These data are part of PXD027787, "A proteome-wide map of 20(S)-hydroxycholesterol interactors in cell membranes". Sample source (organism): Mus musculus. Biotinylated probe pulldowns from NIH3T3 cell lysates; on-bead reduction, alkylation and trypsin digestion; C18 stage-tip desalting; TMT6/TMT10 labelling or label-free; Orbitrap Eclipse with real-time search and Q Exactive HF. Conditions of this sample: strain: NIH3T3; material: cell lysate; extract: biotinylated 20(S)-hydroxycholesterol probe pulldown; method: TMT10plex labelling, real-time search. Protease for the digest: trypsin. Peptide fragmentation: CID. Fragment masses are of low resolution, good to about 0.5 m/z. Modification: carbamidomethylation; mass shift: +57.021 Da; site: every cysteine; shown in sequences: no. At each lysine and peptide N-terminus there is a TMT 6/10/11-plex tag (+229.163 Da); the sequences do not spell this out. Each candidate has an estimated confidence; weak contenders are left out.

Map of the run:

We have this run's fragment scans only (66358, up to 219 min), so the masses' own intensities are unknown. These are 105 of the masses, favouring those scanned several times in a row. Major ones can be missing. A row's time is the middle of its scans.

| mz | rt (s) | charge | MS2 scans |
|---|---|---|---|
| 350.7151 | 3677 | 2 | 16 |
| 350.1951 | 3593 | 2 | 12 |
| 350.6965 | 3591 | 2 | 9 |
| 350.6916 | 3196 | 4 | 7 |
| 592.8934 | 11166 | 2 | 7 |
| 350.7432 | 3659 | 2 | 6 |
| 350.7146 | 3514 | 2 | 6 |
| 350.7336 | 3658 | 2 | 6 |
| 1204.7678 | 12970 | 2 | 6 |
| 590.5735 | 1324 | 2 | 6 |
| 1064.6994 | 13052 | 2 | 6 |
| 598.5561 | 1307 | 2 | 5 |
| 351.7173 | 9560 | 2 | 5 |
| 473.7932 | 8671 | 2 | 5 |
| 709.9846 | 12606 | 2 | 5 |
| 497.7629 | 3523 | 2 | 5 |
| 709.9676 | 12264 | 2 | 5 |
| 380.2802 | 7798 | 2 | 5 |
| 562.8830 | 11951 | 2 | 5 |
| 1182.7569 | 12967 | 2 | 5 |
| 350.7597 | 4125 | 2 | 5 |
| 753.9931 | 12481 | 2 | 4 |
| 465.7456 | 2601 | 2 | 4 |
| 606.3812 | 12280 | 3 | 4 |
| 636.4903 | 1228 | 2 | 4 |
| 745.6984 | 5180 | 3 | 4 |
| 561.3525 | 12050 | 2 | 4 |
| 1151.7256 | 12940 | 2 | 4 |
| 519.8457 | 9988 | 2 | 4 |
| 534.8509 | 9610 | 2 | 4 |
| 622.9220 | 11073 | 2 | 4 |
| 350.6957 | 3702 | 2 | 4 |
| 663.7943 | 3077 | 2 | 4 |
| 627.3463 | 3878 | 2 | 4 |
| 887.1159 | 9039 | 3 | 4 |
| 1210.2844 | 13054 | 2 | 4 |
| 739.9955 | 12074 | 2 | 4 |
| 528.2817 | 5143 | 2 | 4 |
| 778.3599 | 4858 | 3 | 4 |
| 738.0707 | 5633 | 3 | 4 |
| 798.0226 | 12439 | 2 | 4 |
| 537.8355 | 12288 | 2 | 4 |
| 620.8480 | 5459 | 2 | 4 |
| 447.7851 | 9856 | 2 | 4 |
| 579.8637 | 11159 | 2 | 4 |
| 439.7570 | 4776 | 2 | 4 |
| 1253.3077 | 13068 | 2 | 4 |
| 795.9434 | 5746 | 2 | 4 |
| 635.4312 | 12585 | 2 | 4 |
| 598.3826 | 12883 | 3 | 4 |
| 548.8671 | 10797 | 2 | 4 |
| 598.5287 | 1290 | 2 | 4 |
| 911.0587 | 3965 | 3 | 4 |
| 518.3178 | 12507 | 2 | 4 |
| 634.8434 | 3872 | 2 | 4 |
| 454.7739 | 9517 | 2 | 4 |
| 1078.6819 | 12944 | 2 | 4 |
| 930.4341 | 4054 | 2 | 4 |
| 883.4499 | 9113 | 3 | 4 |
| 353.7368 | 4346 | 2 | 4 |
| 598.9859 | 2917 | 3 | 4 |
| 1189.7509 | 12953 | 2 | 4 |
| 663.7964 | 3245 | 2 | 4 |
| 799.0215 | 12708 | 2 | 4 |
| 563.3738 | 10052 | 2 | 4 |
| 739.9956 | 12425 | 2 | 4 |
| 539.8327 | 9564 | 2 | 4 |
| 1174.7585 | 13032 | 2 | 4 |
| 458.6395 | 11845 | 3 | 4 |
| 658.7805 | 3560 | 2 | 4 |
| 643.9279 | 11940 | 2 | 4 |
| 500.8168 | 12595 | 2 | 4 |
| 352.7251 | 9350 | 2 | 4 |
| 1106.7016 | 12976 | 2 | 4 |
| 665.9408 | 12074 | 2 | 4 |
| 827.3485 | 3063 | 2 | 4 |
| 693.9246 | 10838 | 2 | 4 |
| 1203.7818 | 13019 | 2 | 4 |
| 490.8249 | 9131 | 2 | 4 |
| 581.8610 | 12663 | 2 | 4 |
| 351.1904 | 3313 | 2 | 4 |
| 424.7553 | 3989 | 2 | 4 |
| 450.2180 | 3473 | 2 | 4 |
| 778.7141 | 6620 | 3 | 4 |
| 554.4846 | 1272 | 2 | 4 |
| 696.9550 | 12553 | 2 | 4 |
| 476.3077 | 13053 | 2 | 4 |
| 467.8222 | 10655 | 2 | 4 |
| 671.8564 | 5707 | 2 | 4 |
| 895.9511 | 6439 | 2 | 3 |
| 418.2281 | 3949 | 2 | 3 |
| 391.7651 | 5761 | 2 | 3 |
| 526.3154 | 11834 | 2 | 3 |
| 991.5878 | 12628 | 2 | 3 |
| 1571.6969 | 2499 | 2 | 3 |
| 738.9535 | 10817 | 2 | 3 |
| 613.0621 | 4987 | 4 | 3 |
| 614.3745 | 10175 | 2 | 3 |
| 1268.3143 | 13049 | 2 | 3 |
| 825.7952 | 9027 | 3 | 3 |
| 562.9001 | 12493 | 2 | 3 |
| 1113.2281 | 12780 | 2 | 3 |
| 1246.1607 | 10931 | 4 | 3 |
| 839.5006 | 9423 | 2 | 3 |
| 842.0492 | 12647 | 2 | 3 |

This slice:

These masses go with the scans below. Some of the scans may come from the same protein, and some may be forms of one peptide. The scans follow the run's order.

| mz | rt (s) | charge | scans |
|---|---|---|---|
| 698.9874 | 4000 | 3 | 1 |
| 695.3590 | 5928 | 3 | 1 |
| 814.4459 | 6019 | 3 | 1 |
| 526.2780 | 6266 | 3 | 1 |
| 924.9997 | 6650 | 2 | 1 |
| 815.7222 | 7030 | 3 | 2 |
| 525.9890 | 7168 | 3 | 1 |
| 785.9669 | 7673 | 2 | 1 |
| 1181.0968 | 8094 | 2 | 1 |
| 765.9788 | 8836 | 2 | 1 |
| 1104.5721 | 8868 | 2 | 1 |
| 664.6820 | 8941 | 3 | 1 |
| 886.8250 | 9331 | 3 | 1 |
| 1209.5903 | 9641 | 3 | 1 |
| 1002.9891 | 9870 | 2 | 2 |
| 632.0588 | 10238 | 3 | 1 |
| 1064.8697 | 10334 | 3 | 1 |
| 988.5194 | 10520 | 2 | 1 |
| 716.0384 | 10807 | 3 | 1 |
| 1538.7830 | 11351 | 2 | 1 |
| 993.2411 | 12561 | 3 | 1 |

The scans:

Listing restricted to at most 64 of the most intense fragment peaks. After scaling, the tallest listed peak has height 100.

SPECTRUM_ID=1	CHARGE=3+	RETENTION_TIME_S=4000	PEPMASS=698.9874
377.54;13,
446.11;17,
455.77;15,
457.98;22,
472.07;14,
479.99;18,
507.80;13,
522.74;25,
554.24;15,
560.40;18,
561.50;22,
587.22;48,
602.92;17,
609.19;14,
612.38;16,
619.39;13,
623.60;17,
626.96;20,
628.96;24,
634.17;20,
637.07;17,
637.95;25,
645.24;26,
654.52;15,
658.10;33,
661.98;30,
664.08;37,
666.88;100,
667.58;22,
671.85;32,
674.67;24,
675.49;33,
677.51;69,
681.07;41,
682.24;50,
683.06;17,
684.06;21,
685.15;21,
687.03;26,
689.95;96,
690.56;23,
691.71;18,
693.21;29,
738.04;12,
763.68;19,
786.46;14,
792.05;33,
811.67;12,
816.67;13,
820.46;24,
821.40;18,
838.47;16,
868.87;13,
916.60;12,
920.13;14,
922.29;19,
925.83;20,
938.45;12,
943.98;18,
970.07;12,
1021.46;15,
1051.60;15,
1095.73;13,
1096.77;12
Suggested sequence: QYHEQEETPEMM[+15.9949]AAR
Confidence: tentative
Not ruled out: QYHEQEETPEM[+15.9949]MAAR, tentative
Fragment ions for the leading candidate:
- y8, 922.29
- y9, 1051.60
- b3, 658.10
- b6++, 522.74
- b7++, 587.22
- b8++, 637.95
- b11++, 816.67
- b9-H2O++, 677.51
- precursor-H2O+++, 693.21

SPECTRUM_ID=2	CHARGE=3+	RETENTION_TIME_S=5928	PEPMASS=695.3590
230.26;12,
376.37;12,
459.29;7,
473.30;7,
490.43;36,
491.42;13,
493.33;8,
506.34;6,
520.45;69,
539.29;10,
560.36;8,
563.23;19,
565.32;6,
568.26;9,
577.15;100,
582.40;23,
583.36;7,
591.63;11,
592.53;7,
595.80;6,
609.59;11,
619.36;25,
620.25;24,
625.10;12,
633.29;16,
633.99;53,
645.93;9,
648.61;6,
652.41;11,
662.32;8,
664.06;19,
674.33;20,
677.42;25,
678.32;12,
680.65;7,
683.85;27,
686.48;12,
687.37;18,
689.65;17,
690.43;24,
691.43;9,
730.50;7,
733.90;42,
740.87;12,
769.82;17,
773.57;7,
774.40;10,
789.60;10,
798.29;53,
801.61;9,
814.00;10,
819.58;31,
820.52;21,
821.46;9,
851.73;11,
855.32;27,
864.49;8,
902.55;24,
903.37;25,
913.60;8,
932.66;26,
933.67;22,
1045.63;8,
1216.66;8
Suggested sequence: NDNAEEHLLEAENK
Confidence: confident
Not ruled out: -
Fragment ions:
- y1, 376.37
- y2, 490.43
- y3, 619.36
- y4, 690.43
- y5, 819.58
- y6, 932.66
- y7, 1045.63
- b2, 459.29
- b5, 773.57
- b6, 902.55
- b7++, 520.45
- b8++, 577.15
- b9++, 633.29
- b12++, 798.29
- b13++, 855.32
- y2-NH3, 473.30
- y2 13C, 491.42
- y4 13C, 691.43
- y5 13C, 820.52

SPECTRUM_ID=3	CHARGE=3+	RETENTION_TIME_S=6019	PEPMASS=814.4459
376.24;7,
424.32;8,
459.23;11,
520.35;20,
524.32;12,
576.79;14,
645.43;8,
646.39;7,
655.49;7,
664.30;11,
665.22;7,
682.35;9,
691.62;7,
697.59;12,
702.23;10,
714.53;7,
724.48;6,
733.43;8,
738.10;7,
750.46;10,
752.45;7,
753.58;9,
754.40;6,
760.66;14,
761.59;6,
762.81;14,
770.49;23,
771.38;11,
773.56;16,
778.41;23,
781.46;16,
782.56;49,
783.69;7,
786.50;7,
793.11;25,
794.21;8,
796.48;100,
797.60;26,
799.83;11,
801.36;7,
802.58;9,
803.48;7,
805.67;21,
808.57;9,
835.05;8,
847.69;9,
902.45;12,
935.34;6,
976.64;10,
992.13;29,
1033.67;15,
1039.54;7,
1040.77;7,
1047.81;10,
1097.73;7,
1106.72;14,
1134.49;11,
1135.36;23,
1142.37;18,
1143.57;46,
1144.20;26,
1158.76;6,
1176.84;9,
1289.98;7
Against scan 2, this peptide measures about 357.26 Da heavier. Shared peaks include scan 2's b2, b5, b6, b7++, b8++ and y1. Shifted by that mass, divided by the ion's charge: scan 2's b13++ to 1033.67 (b14++ here), y2 to 847.69 (y3 here), y3 to 976.64 (y4 here), y4 to 1047.81 (y5 here), y5 to 1176.84 (y6 here).
Suggested sequence: NDNAEEHLLEAENKK
Confidence: confident
Not ruled out: -
Fragment ions:
- y1, 376.24
- y3, 847.69
- y3++, 424.32
- y4, 976.64
- y5, 1047.81
- y5++, 524.32
- y6, 1176.84
- y7, 1289.98
- y7++, 645.43
- y8++, 702.23
- y9++, 770.49
- y10++, 835.05
- y12++, 935.34
- y13++, 992.13
- b2, 459.23
- b5, 773.56
- b6, 902.45
- b7, 1039.54
- b7++, 520.35
- b8++, 576.79
- b14++, 1033.67
- y6-H2O, 1158.76
- b8-H2O, 1134.49
- b11-H2O++, 724.48
- y2 or b11++, 733.43
- precursor-H2O+++, 808.57

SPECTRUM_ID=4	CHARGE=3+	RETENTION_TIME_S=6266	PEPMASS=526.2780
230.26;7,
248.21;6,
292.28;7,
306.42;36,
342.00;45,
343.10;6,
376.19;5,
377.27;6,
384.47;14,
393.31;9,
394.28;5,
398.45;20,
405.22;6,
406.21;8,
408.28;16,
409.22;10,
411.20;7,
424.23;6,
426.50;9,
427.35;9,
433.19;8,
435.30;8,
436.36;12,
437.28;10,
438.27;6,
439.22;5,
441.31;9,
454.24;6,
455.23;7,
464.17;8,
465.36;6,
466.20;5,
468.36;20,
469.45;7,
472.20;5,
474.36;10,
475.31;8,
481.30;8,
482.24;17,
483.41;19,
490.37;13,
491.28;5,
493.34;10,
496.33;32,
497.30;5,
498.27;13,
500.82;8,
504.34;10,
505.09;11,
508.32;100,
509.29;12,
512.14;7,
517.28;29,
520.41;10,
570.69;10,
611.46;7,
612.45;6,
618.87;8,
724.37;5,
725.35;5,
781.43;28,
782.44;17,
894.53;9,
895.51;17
Suggested sequence: EHWLGNEAVHR
Confidence: confident
Not ruled out: -
Fragment ions:
- y3, 411.20
- y4, 482.24
- y5, 611.46
- y5++, 306.42
- y6, 725.35
- y8, 895.51
- b2, 496.33
- b3++, 342.00
- b4++, 398.45
- y3-H2O, 393.31
- a2 or b10+++, 468.36
- precursor-H2O+++, 520.41
- b2 13C, 497.30

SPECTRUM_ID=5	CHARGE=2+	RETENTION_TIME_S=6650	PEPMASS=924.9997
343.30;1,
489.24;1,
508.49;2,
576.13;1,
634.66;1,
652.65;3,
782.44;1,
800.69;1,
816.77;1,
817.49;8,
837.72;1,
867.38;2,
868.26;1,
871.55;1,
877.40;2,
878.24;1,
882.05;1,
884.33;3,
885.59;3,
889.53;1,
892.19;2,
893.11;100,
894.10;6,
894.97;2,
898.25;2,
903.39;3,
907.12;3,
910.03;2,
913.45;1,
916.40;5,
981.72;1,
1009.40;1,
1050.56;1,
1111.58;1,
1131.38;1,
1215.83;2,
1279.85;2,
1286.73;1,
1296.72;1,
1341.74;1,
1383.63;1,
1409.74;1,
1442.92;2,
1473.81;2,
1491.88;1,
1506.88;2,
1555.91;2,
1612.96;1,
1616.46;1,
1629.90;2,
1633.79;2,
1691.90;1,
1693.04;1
Suggested sequence: LYQSM[+15.9949]NSQYLK
Confidence: fairly confident
Not ruled out: -
Fragment ions:
- y3, 652.65
- y5, 867.38
- y8, 1215.83
- y10, 1506.88
- y5 13C, 868.26

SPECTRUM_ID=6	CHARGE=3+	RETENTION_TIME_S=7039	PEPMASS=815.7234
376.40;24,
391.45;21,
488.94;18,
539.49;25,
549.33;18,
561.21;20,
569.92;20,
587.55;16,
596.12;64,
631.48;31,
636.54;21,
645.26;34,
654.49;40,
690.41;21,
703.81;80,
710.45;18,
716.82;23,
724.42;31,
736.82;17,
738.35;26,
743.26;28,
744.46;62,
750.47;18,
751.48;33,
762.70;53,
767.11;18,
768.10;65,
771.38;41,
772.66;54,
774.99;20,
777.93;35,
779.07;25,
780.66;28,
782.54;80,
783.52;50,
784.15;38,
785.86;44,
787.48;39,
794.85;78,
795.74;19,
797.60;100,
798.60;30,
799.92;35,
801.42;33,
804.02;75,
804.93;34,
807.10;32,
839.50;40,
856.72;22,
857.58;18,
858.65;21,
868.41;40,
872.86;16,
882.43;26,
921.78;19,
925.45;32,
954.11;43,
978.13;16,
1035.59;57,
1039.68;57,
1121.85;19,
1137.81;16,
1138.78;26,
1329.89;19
Suggested sequence: FDGCHCDSVVSLENGYK
Confidence: confident
Not ruled out: -
Fragment ions:
- y1, 376.40
- y2, 539.49
- y4, 710.45
- y5, 839.50
- y7, 1039.68
- y8, 1138.78
- y8++, 569.92
- y16+++, 690.41
- b3, 549.33
- b9++, 654.49
- b10++, 703.81
- b12++, 804.02
- b13++, 868.41
- b14++, 925.45
- b15++, 954.11
- b11-H2O++, 738.35

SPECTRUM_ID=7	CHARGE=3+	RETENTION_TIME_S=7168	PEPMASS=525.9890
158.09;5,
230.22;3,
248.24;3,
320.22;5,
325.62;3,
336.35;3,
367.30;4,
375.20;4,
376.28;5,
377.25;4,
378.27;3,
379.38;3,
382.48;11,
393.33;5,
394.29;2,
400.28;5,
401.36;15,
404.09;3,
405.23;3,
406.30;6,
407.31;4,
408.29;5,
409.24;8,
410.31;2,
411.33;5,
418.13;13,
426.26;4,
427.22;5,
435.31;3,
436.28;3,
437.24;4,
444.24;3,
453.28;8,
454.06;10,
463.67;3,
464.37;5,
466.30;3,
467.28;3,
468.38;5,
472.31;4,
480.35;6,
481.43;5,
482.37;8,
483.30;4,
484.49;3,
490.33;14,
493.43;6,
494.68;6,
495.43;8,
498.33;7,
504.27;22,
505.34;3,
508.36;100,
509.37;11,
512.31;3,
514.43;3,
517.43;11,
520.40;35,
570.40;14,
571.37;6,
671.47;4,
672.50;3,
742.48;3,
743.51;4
Suggested sequence: GHLLLAATPGLAGR
Confidence: confident
Not ruled out: -
Fragment ions:
- y6, 570.40
- y7, 671.47
- y8, 742.48
- b5++, 382.48
- b6++, 418.13
- b8++, 504.27
- y6 13C, 571.37

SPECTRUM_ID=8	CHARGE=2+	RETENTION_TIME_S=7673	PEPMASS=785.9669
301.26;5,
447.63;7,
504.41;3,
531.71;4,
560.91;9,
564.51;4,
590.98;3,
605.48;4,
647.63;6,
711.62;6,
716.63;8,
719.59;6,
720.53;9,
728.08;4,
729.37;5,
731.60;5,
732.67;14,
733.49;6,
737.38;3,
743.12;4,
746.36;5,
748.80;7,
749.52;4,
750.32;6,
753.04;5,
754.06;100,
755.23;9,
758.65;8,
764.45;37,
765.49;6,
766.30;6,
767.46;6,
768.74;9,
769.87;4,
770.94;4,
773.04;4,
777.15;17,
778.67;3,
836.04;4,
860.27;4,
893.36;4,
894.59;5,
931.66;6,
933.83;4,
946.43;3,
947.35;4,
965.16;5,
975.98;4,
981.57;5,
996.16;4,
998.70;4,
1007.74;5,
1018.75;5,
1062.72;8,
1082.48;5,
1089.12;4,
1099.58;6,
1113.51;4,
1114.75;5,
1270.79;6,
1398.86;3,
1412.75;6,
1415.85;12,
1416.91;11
Suggested sequence: AGNTIHAILLYR
Confidence: fairly confident
Not ruled out: -
Fragment ions:
- y4, 564.51
- y8, 998.70
- y9, 1099.58
- y11, 1270.79
- b1, 301.26
- b7, 894.59
- b8, 1007.74
- b9++, 560.91
- y8-NH3, 981.57
- precursor-H2O++, 777.15

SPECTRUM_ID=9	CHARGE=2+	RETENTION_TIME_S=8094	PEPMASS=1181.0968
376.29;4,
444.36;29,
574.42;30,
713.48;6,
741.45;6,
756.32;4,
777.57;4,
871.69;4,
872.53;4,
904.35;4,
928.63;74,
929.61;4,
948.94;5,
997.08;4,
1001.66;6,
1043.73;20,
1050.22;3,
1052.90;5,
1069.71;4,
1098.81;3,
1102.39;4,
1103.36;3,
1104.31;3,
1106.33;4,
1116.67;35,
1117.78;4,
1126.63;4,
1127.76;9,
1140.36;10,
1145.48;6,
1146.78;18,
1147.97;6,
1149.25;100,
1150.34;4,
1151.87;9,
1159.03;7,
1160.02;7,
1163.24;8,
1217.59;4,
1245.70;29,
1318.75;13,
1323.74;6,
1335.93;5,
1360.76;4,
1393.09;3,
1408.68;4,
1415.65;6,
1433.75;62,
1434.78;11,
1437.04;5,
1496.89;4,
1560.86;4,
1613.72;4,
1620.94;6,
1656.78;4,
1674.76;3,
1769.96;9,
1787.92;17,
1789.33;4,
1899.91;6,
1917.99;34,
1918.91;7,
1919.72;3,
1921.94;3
Suggested sequence: VDPSLMEDSDDGPSLPTK
Confidence: confident
Not ruled out: -
Fragment ions:
- y1, 376.29
- y3, 574.42
- y6, 871.69
- y7, 928.63
- y8, 1043.73
- y10, 1245.70
- y11, 1360.76
- y13, 1620.94
- y16, 1917.99
- b2, 444.36
- b5, 741.45
- b6, 872.53
- b7, 1001.66
- b8, 1116.67
- b10, 1318.75
- b11, 1433.75
- b14, 1674.76
- b15, 1787.92
- b11-H2O, 1415.65
- b14-H2O, 1656.78
- b15-H2O, 1769.96
- a5, 713.48
- y7 13C, 929.61
- b8 13C, 1117.78
- b11 13C, 1434.78
- y16 13C, 1918.91

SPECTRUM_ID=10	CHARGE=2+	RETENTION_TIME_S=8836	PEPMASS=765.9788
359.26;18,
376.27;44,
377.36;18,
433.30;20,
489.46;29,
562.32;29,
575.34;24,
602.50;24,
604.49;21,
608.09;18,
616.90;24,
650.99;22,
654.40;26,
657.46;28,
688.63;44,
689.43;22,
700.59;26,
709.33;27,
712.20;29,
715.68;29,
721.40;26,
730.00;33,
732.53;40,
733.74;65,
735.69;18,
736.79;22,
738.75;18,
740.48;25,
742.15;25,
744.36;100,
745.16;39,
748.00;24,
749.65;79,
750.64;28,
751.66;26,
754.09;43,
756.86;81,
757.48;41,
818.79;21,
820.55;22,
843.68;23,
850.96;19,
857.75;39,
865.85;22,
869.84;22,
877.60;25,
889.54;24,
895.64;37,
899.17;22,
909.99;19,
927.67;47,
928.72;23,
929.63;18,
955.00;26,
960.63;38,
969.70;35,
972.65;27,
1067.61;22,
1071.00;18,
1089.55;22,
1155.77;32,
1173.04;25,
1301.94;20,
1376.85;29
Suggested sequence: ETVELQLLK
Confidence: confident
Not ruled out: -
Fragment ions:
- y1, 376.27
- y2, 489.46
- y3, 602.50
- y5, 843.68
- y6, 972.65
- y8, 1173.04
- b1, 359.26
- b4, 688.63
- b8, 1155.77
- precursor-H2O++, 756.86

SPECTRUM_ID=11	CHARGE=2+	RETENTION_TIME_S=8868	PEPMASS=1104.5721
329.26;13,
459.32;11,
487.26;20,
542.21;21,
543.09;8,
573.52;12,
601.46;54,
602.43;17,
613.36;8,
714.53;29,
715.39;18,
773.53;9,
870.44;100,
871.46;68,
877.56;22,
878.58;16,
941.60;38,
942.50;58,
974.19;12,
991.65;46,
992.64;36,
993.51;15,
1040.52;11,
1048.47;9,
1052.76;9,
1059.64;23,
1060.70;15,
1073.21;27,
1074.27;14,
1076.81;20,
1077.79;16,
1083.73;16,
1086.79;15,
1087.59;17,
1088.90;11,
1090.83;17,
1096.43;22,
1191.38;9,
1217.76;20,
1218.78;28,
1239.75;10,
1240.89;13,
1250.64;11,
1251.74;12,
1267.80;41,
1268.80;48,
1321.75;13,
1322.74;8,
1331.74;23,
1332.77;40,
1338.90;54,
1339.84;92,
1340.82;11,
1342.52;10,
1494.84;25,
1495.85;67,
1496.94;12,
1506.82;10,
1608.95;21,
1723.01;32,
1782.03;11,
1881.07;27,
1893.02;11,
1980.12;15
Suggested sequence: SGLNIYNLYAPCAGGVPGR
Confidence: confident
Not ruled out: -
Fragment ions:
- y3, 329.26
- y7, 613.36
- y8, 773.53
- y9, 870.44
- y10, 941.60
- y12, 1217.76
- y13, 1331.74
- y14, 1494.84
- b4, 601.46
- b5, 714.53
- b6, 877.56
- b7, 991.65
- b9, 1267.80
- b10, 1338.90
- b8-H2O, 1086.79
- b10-NH3, 1321.75
- a3, 459.32
- a4, 573.52
- a8, 1076.81
- a9, 1239.75
- y11-NH3 or b8-NH3, 1087.59
- b4 13C, 602.43
- y9 13C, 871.46
- b7 13C, 992.64
- b10-NH3 13C, 1322.74

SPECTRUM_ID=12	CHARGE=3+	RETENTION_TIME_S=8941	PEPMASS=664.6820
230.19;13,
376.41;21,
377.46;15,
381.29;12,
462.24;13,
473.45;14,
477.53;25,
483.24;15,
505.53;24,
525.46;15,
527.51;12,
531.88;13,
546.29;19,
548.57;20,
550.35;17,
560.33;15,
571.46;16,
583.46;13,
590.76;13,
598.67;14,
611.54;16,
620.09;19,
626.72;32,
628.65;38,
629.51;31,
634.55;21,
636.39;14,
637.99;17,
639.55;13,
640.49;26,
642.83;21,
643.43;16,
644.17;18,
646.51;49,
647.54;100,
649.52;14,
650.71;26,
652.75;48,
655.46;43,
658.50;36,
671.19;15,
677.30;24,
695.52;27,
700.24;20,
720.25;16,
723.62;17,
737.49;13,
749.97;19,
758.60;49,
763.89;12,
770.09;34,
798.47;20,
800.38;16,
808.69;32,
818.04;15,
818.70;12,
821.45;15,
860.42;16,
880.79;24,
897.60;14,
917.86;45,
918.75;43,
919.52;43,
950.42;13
Suggested sequence: NAWVYM[+15.9949]LDNYTK
Confidence: fairly confident
Not ruled out: -
Fragment ions:
- y1, 376.41
- y2, 477.53
- y3, 640.49
- b8++, 620.09
- b10++, 758.60
- y4-NH3, 737.49
- b3-H2O, 583.46

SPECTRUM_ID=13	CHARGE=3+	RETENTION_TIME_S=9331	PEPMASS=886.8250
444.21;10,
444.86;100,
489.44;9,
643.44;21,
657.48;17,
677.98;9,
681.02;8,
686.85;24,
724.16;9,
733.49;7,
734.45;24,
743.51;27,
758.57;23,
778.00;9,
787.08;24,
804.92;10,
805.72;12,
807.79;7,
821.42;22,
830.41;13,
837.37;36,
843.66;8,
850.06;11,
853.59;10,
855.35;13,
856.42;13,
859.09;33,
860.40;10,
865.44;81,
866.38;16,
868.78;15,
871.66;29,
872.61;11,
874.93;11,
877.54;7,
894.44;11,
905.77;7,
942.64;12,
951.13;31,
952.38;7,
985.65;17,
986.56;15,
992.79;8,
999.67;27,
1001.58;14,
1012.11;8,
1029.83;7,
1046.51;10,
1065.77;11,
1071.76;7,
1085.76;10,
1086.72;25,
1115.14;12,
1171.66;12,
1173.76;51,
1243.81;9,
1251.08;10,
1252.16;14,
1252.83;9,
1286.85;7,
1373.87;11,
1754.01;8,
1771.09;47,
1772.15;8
Suggested sequence: GKEDPWNSISSGALTGAVLAAR
Confidence: confident
Not ruled out: -
Fragment ions:
- y7, 657.48
- y8, 758.57
- y9, 871.66
- y10, 942.64
- y11, 999.67
- y12, 1086.72
- y13, 1173.76
- y14, 1286.85
- y15, 1373.87
- y17++, 837.37
- y18, 1771.09
- b4++, 444.86
- b5, 985.65
- b7++, 643.44
- b9++, 743.51
- b10++, 787.08
- b11++, 830.41
- b12++, 859.09
- b13++, 894.44
- b14++, 951.13
- b15++, 1001.58
- b17++, 1065.77
- b18++, 1115.14
- y9-H2O, 853.59
- y18-NH3, 1754.01
- b12-H2O++, 850.06
- b15-H2O++, 992.79
- b6 or b19++, 1171.66
- y9 13C, 872.61
- y18 13C, 1772.15

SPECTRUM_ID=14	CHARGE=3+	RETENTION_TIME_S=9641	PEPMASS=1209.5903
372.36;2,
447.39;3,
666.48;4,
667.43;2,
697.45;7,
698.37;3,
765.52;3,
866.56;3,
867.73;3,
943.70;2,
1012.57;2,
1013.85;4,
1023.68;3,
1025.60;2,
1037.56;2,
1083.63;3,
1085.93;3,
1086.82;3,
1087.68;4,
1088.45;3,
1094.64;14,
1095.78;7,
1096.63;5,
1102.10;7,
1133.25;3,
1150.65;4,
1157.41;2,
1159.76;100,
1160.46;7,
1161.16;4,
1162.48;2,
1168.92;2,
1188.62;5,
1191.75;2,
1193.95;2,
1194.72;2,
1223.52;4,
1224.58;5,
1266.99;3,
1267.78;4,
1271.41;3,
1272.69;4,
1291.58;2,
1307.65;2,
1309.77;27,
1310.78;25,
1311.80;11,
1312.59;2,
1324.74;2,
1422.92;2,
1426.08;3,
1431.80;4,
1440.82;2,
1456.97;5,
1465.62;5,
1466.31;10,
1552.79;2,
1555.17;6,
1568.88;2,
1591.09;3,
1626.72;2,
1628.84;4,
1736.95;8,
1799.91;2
Suggested sequence: AAFFVTLDESEQ[+0.9840]GYREEDPEASIDSYAK
Confidence: leaning
Not ruled out: -
Fragment ions:
- y2, 447.39
- y4, 697.45
- y7, 1012.57
- y8, 1083.63
- y10, 1309.77
- y21++, 1324.74
- y23++, 1431.80
- b2, 372.36
- b4, 666.48
- b5, 765.52
- b6, 866.56
- b12, 1568.88
- b17++, 1102.10
- b18++, 1159.76
- b20++, 1272.69
- b8 or y17++, 1094.64
- b4 13C, 667.43
- y4 13C, 698.37

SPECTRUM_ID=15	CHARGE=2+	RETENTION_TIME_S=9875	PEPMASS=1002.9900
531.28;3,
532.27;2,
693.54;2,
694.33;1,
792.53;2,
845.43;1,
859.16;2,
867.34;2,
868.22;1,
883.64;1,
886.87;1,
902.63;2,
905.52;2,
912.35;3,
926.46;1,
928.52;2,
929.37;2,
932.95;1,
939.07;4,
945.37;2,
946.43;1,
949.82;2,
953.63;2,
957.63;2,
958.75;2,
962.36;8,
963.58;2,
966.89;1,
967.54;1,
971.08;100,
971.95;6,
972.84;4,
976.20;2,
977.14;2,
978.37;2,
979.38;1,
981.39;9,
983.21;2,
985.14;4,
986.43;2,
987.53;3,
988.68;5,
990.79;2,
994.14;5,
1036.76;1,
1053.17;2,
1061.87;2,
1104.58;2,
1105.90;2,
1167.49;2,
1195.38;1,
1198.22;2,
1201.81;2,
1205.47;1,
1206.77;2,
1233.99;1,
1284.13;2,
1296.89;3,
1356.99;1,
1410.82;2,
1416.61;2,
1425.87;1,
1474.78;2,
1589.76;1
Suggested sequence: WDM[+15.9949]CNFLVNLQYR picked at isotope +1
Confidence: tentative
Not ruled out: ERERAGTPEGDAACTR, doubtful
Fragment ions for the leading candidate:
- b2, 531.28

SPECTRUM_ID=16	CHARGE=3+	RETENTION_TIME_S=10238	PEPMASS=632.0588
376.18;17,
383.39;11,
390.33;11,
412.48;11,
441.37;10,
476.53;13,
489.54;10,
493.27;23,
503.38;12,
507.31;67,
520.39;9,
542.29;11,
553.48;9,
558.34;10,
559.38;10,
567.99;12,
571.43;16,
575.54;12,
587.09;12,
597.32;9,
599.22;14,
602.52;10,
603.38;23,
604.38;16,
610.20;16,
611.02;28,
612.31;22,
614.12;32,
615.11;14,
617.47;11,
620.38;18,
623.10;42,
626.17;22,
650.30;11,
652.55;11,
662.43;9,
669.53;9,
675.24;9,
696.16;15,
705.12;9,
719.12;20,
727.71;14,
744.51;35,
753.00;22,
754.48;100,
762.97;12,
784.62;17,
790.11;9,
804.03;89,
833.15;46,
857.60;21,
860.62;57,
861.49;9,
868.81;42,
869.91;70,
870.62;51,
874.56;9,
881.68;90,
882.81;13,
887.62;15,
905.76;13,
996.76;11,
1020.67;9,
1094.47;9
Suggested sequence: CLQLLRPGGVLAVLR
Confidence: confident
Not ruled out: -
Fragment ions:
- y5, 571.43
- y8, 784.62
- y9, 881.68
- y14++, 753.00
- b1, 390.33
- b2, 503.38
- b4, 744.51
- b5, 857.60
- b6++, 507.31
- b10++, 662.43
- b11++, 719.12
- b12++, 754.48
- b13++, 804.03
- b14++, 860.62
- y5-H2O, 553.48
- y6-H2O, 652.55
- a3, 603.38
- y9++ or y4-NH3, 441.37
- precursor-H2O+++, 626.17
- y9 13C, 882.81

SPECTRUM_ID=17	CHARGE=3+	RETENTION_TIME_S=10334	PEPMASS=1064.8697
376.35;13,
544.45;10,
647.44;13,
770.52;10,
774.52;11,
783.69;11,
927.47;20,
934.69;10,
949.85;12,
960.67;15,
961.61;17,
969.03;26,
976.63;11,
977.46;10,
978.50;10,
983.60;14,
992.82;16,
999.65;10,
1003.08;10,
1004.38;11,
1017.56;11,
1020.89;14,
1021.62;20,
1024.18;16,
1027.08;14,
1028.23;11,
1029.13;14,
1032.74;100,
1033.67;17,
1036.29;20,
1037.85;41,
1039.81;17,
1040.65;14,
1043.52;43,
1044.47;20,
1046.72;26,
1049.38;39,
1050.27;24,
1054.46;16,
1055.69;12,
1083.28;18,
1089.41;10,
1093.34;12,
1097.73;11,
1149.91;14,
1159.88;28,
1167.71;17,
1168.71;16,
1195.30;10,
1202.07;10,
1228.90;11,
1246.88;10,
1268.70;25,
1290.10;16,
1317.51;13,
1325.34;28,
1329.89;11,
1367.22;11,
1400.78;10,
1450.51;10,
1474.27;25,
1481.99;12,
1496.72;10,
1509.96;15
Suggested sequence: LLTLEQPQGDSM[+15.9949]M[+15.9949]TCEQAQLLANLAR
Confidence: fairly confident
Not ruled out: -
Fragment ions:
- y5, 544.45
- y7, 770.52
- y10, 1097.73
- y17++, 992.82
- y18++, 1020.89
- b6, 927.47
- b20++, 1268.70
- b21++, 1325.34
- b24++, 1474.27
- b25++, 1509.96

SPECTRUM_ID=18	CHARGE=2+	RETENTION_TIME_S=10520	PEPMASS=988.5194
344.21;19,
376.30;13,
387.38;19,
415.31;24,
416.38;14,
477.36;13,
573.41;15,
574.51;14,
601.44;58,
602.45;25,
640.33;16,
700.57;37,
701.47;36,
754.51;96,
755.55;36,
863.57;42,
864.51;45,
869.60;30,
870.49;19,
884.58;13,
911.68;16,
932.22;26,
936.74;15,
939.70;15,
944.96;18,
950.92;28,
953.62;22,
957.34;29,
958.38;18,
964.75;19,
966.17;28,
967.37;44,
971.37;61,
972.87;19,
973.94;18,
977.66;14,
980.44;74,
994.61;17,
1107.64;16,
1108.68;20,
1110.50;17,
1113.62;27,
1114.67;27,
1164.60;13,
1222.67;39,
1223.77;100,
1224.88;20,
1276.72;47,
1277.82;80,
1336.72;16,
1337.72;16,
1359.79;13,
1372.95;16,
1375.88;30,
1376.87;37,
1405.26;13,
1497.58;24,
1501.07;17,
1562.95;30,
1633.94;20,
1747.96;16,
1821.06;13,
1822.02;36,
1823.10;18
Suggested sequence: NAWVYMLDNYTK
Confidence: confident
Not ruled out: -
Fragment ions:
- y1, 376.30
- y2, 477.36
- y4, 754.51
- y5, 869.60
- y7, 1113.62
- y8, 1276.72
- y9, 1375.88
- b1, 344.21
- b2, 415.31
- b3, 601.44
- b4, 700.57
- b5, 863.57
- b6, 994.61
- b7, 1107.64
- b8, 1222.67
- b9, 1336.72
- b6-NH3, 977.66
- a2, 387.38
- a3, 573.41
- precursor-NH3++, 980.44
- b3 13C, 602.45
- y4 13C, 755.55
- y5 13C, 870.49
- b9 13C, 1337.72

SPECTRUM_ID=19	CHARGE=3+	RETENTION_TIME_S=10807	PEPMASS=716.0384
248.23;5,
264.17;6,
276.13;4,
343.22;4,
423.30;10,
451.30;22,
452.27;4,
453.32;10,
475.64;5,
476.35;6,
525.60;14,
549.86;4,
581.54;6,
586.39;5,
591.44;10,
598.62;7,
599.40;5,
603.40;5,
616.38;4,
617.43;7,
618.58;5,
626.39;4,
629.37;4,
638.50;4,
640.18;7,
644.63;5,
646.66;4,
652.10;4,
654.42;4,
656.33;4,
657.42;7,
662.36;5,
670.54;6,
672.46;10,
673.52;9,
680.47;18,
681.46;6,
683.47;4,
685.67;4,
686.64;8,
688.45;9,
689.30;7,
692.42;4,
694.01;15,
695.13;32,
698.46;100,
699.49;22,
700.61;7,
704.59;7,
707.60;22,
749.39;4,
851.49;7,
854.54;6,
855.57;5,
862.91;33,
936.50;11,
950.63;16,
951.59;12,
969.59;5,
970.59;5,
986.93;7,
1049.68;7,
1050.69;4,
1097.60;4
Suggested sequence: YEDTLVVQDFGNIFTR
Confidence: confident
Not ruled out: -
Fragment ions:
- y2, 276.13
- y3, 423.30
- y6, 707.60
- y7, 854.54
- y8, 969.59
- y9, 1097.60
- b5, 851.49
- b6, 950.63
- b7, 1049.68
- b7++, 525.60
- b13++, 862.91
- b6 13C, 951.59
- b7 13C, 1050.69

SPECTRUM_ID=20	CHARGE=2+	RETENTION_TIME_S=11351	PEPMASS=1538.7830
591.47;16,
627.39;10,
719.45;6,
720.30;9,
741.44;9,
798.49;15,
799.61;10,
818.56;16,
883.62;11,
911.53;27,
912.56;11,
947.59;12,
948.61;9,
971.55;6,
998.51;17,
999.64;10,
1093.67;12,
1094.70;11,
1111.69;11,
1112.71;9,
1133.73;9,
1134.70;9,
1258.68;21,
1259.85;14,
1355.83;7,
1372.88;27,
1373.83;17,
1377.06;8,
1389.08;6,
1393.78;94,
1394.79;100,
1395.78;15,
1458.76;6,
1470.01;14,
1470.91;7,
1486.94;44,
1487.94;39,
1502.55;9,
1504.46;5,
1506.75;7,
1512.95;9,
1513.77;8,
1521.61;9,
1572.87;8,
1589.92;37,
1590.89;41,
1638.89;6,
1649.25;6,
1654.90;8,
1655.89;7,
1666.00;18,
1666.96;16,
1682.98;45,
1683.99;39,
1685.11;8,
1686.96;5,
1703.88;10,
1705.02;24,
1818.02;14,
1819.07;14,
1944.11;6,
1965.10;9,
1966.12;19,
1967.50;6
Suggested sequence: AYYNGISLFNNPVPYWEVQPATFR picked at isotope +1
Confidence: fairly confident
Not ruled out: -
Fragment ions:
- y5, 591.47
- y6, 719.45
- y7, 818.56
- y8, 947.59
- y9, 1133.73
- y11, 1393.78
- y13, 1589.92
- y14, 1703.88
- y15, 1818.02
- y16, 1965.10
- b3, 627.39
- b4, 741.44
- b5, 798.49
- b6, 911.53
- b7, 998.51
- b8, 1111.69
- b9, 1258.68
- b10, 1372.88
- b11, 1486.94
- b13, 1682.98
- y13-NH3, 1572.87
- y14-NH3, 1686.96
- b8-H2O, 1093.67
- b10-NH3, 1355.83
- b13-NH3, 1666.00
- a6, 883.62
- a11, 1458.76
- b6 13C, 912.56
- y8 13C, 948.61
- b7 13C, 999.64
- b8 13C, 1112.71
- b9 13C, 1259.85
- b10 13C, 1373.83
- y11 13C, 1394.79
- b11 13C, 1487.94
- y13 13C, 1590.89
- b13-NH3 13C, 1666.96
- b13 13C, 1683.99
- y15 13C, 1819.07

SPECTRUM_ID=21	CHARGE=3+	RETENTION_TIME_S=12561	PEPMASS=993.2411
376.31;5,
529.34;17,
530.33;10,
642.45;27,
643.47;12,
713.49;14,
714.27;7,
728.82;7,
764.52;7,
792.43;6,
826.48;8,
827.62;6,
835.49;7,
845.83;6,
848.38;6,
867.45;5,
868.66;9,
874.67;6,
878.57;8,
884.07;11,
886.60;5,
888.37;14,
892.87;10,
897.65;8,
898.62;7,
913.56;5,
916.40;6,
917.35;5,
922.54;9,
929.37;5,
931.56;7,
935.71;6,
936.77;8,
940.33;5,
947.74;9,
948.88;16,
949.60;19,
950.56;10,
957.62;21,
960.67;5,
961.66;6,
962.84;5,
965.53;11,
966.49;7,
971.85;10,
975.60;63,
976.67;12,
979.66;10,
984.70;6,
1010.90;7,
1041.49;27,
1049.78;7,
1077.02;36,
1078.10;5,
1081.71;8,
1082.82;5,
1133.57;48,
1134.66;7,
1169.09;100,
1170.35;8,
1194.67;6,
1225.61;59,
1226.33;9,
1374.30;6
Suggested sequence: KALDLGTFTGYSALALALALPEAGR
Confidence: fairly confident
Not ruled out: -
Fragment ions:
- y5, 529.34
- y6, 642.45
- y7, 713.49
- y8, 826.48
- y9, 897.65
- y11, 1081.71
- y12, 1194.67
- y19++, 961.66
- b4, 886.60
- b13++, 892.87
- b14++, 948.88
- b15++, 984.70
- b16++, 1041.49
- b17++, 1077.02
- b18++, 1133.57
- b19++, 1169.09
- b20++, 1225.61
- b4-H2O, 868.66
- b15-H2O++, 975.60
- y6 13C, 643.47
- y8 13C, 827.62
- y11 13C, 1082.82

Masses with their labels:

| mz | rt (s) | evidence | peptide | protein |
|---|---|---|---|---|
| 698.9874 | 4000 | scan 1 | QYHEQEETPEMM[+15.9949]AAR (site uncertain) | Eps8 |
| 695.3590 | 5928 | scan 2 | NDNAEEHLLEAENK | Bcap29 |
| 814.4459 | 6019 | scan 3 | NDNAEEHLLEAENKK | Bcap29 |
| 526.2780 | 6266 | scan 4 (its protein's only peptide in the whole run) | EHWLGNEAVHR | Angpt4 (rests on one peptide) |
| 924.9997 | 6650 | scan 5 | LYQSM[+15.9949]NSQYLK | Ctsa |
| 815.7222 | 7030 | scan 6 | FDGCHCDSVVSLENGYK | Gla |
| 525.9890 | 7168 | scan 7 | GHLLLAATPGLAGR | Tapbp |
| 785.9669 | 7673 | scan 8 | AGNTIHAILLYR | Cpt1a |
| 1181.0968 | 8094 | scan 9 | VDPSLMEDSDDGPSLPTK | Rer1 |
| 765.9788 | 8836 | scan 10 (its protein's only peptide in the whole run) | ETVELQLLK | Trub2 (rests on one peptide) |
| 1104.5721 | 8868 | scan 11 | SGLNIYNLYAPCAGGVPGR | Ctsa |
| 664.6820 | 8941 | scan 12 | NAWVYM[+15.9949]LDNYTK | Msmo1 |
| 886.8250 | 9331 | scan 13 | GKEDPWNSISSGALTGAVLAAR | Timm17b |
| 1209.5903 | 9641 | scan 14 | AAFFVTLDESEQ[+0.9840]GYREEDPEASIDSYAK (uncertain) | Cpt1a, if the peptide is right |
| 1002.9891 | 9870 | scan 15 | WDM[+15.9949]CNFLVNLQYR picked at isotope +1 (uncertain) | Ctsa, if the peptide is right |
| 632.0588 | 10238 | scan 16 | CLQLLRPGGVLAVLR | Comtd1 |
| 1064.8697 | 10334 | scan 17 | LLTLEQPQGDSM[+15.9949]M[+15.9949]TCEQAQLLANLAR | Comtd1 |
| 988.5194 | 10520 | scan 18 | NAWVYMLDNYTK | Msmo1 |
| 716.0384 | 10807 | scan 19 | YEDTLVVQDFGNIFTR | Ctsa |
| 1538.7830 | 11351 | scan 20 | AYYNGISLFNNPVPYWEVQPATFR picked at isotope +1 | Bgn |
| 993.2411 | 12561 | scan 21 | KALDLGTFTGYSALALALALPEAGR | Comtd1 |

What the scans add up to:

- Scans 2 and 3: 2 peptides of B-cell receptor-associated protein 29 (Bcap29, Q61334). These scans cover residues 164-178 of its 240 residues.
- Scans 5, 11 and 19: 3 peptides of Lysosomal protective protein (Ctsa, P16675). These scans cover residues 265-283, 286-301 and 367-377 of its 474 residues. Scan 15 may belong here too.
- Scans 16, 17 and 21: 3 peptides of Catechol O-methyltransferase domain-containing protein 1 (Comtd1, Q8BIG7). These scans cover residues 74-99, 105-129 and 198-212 of its 262 residues.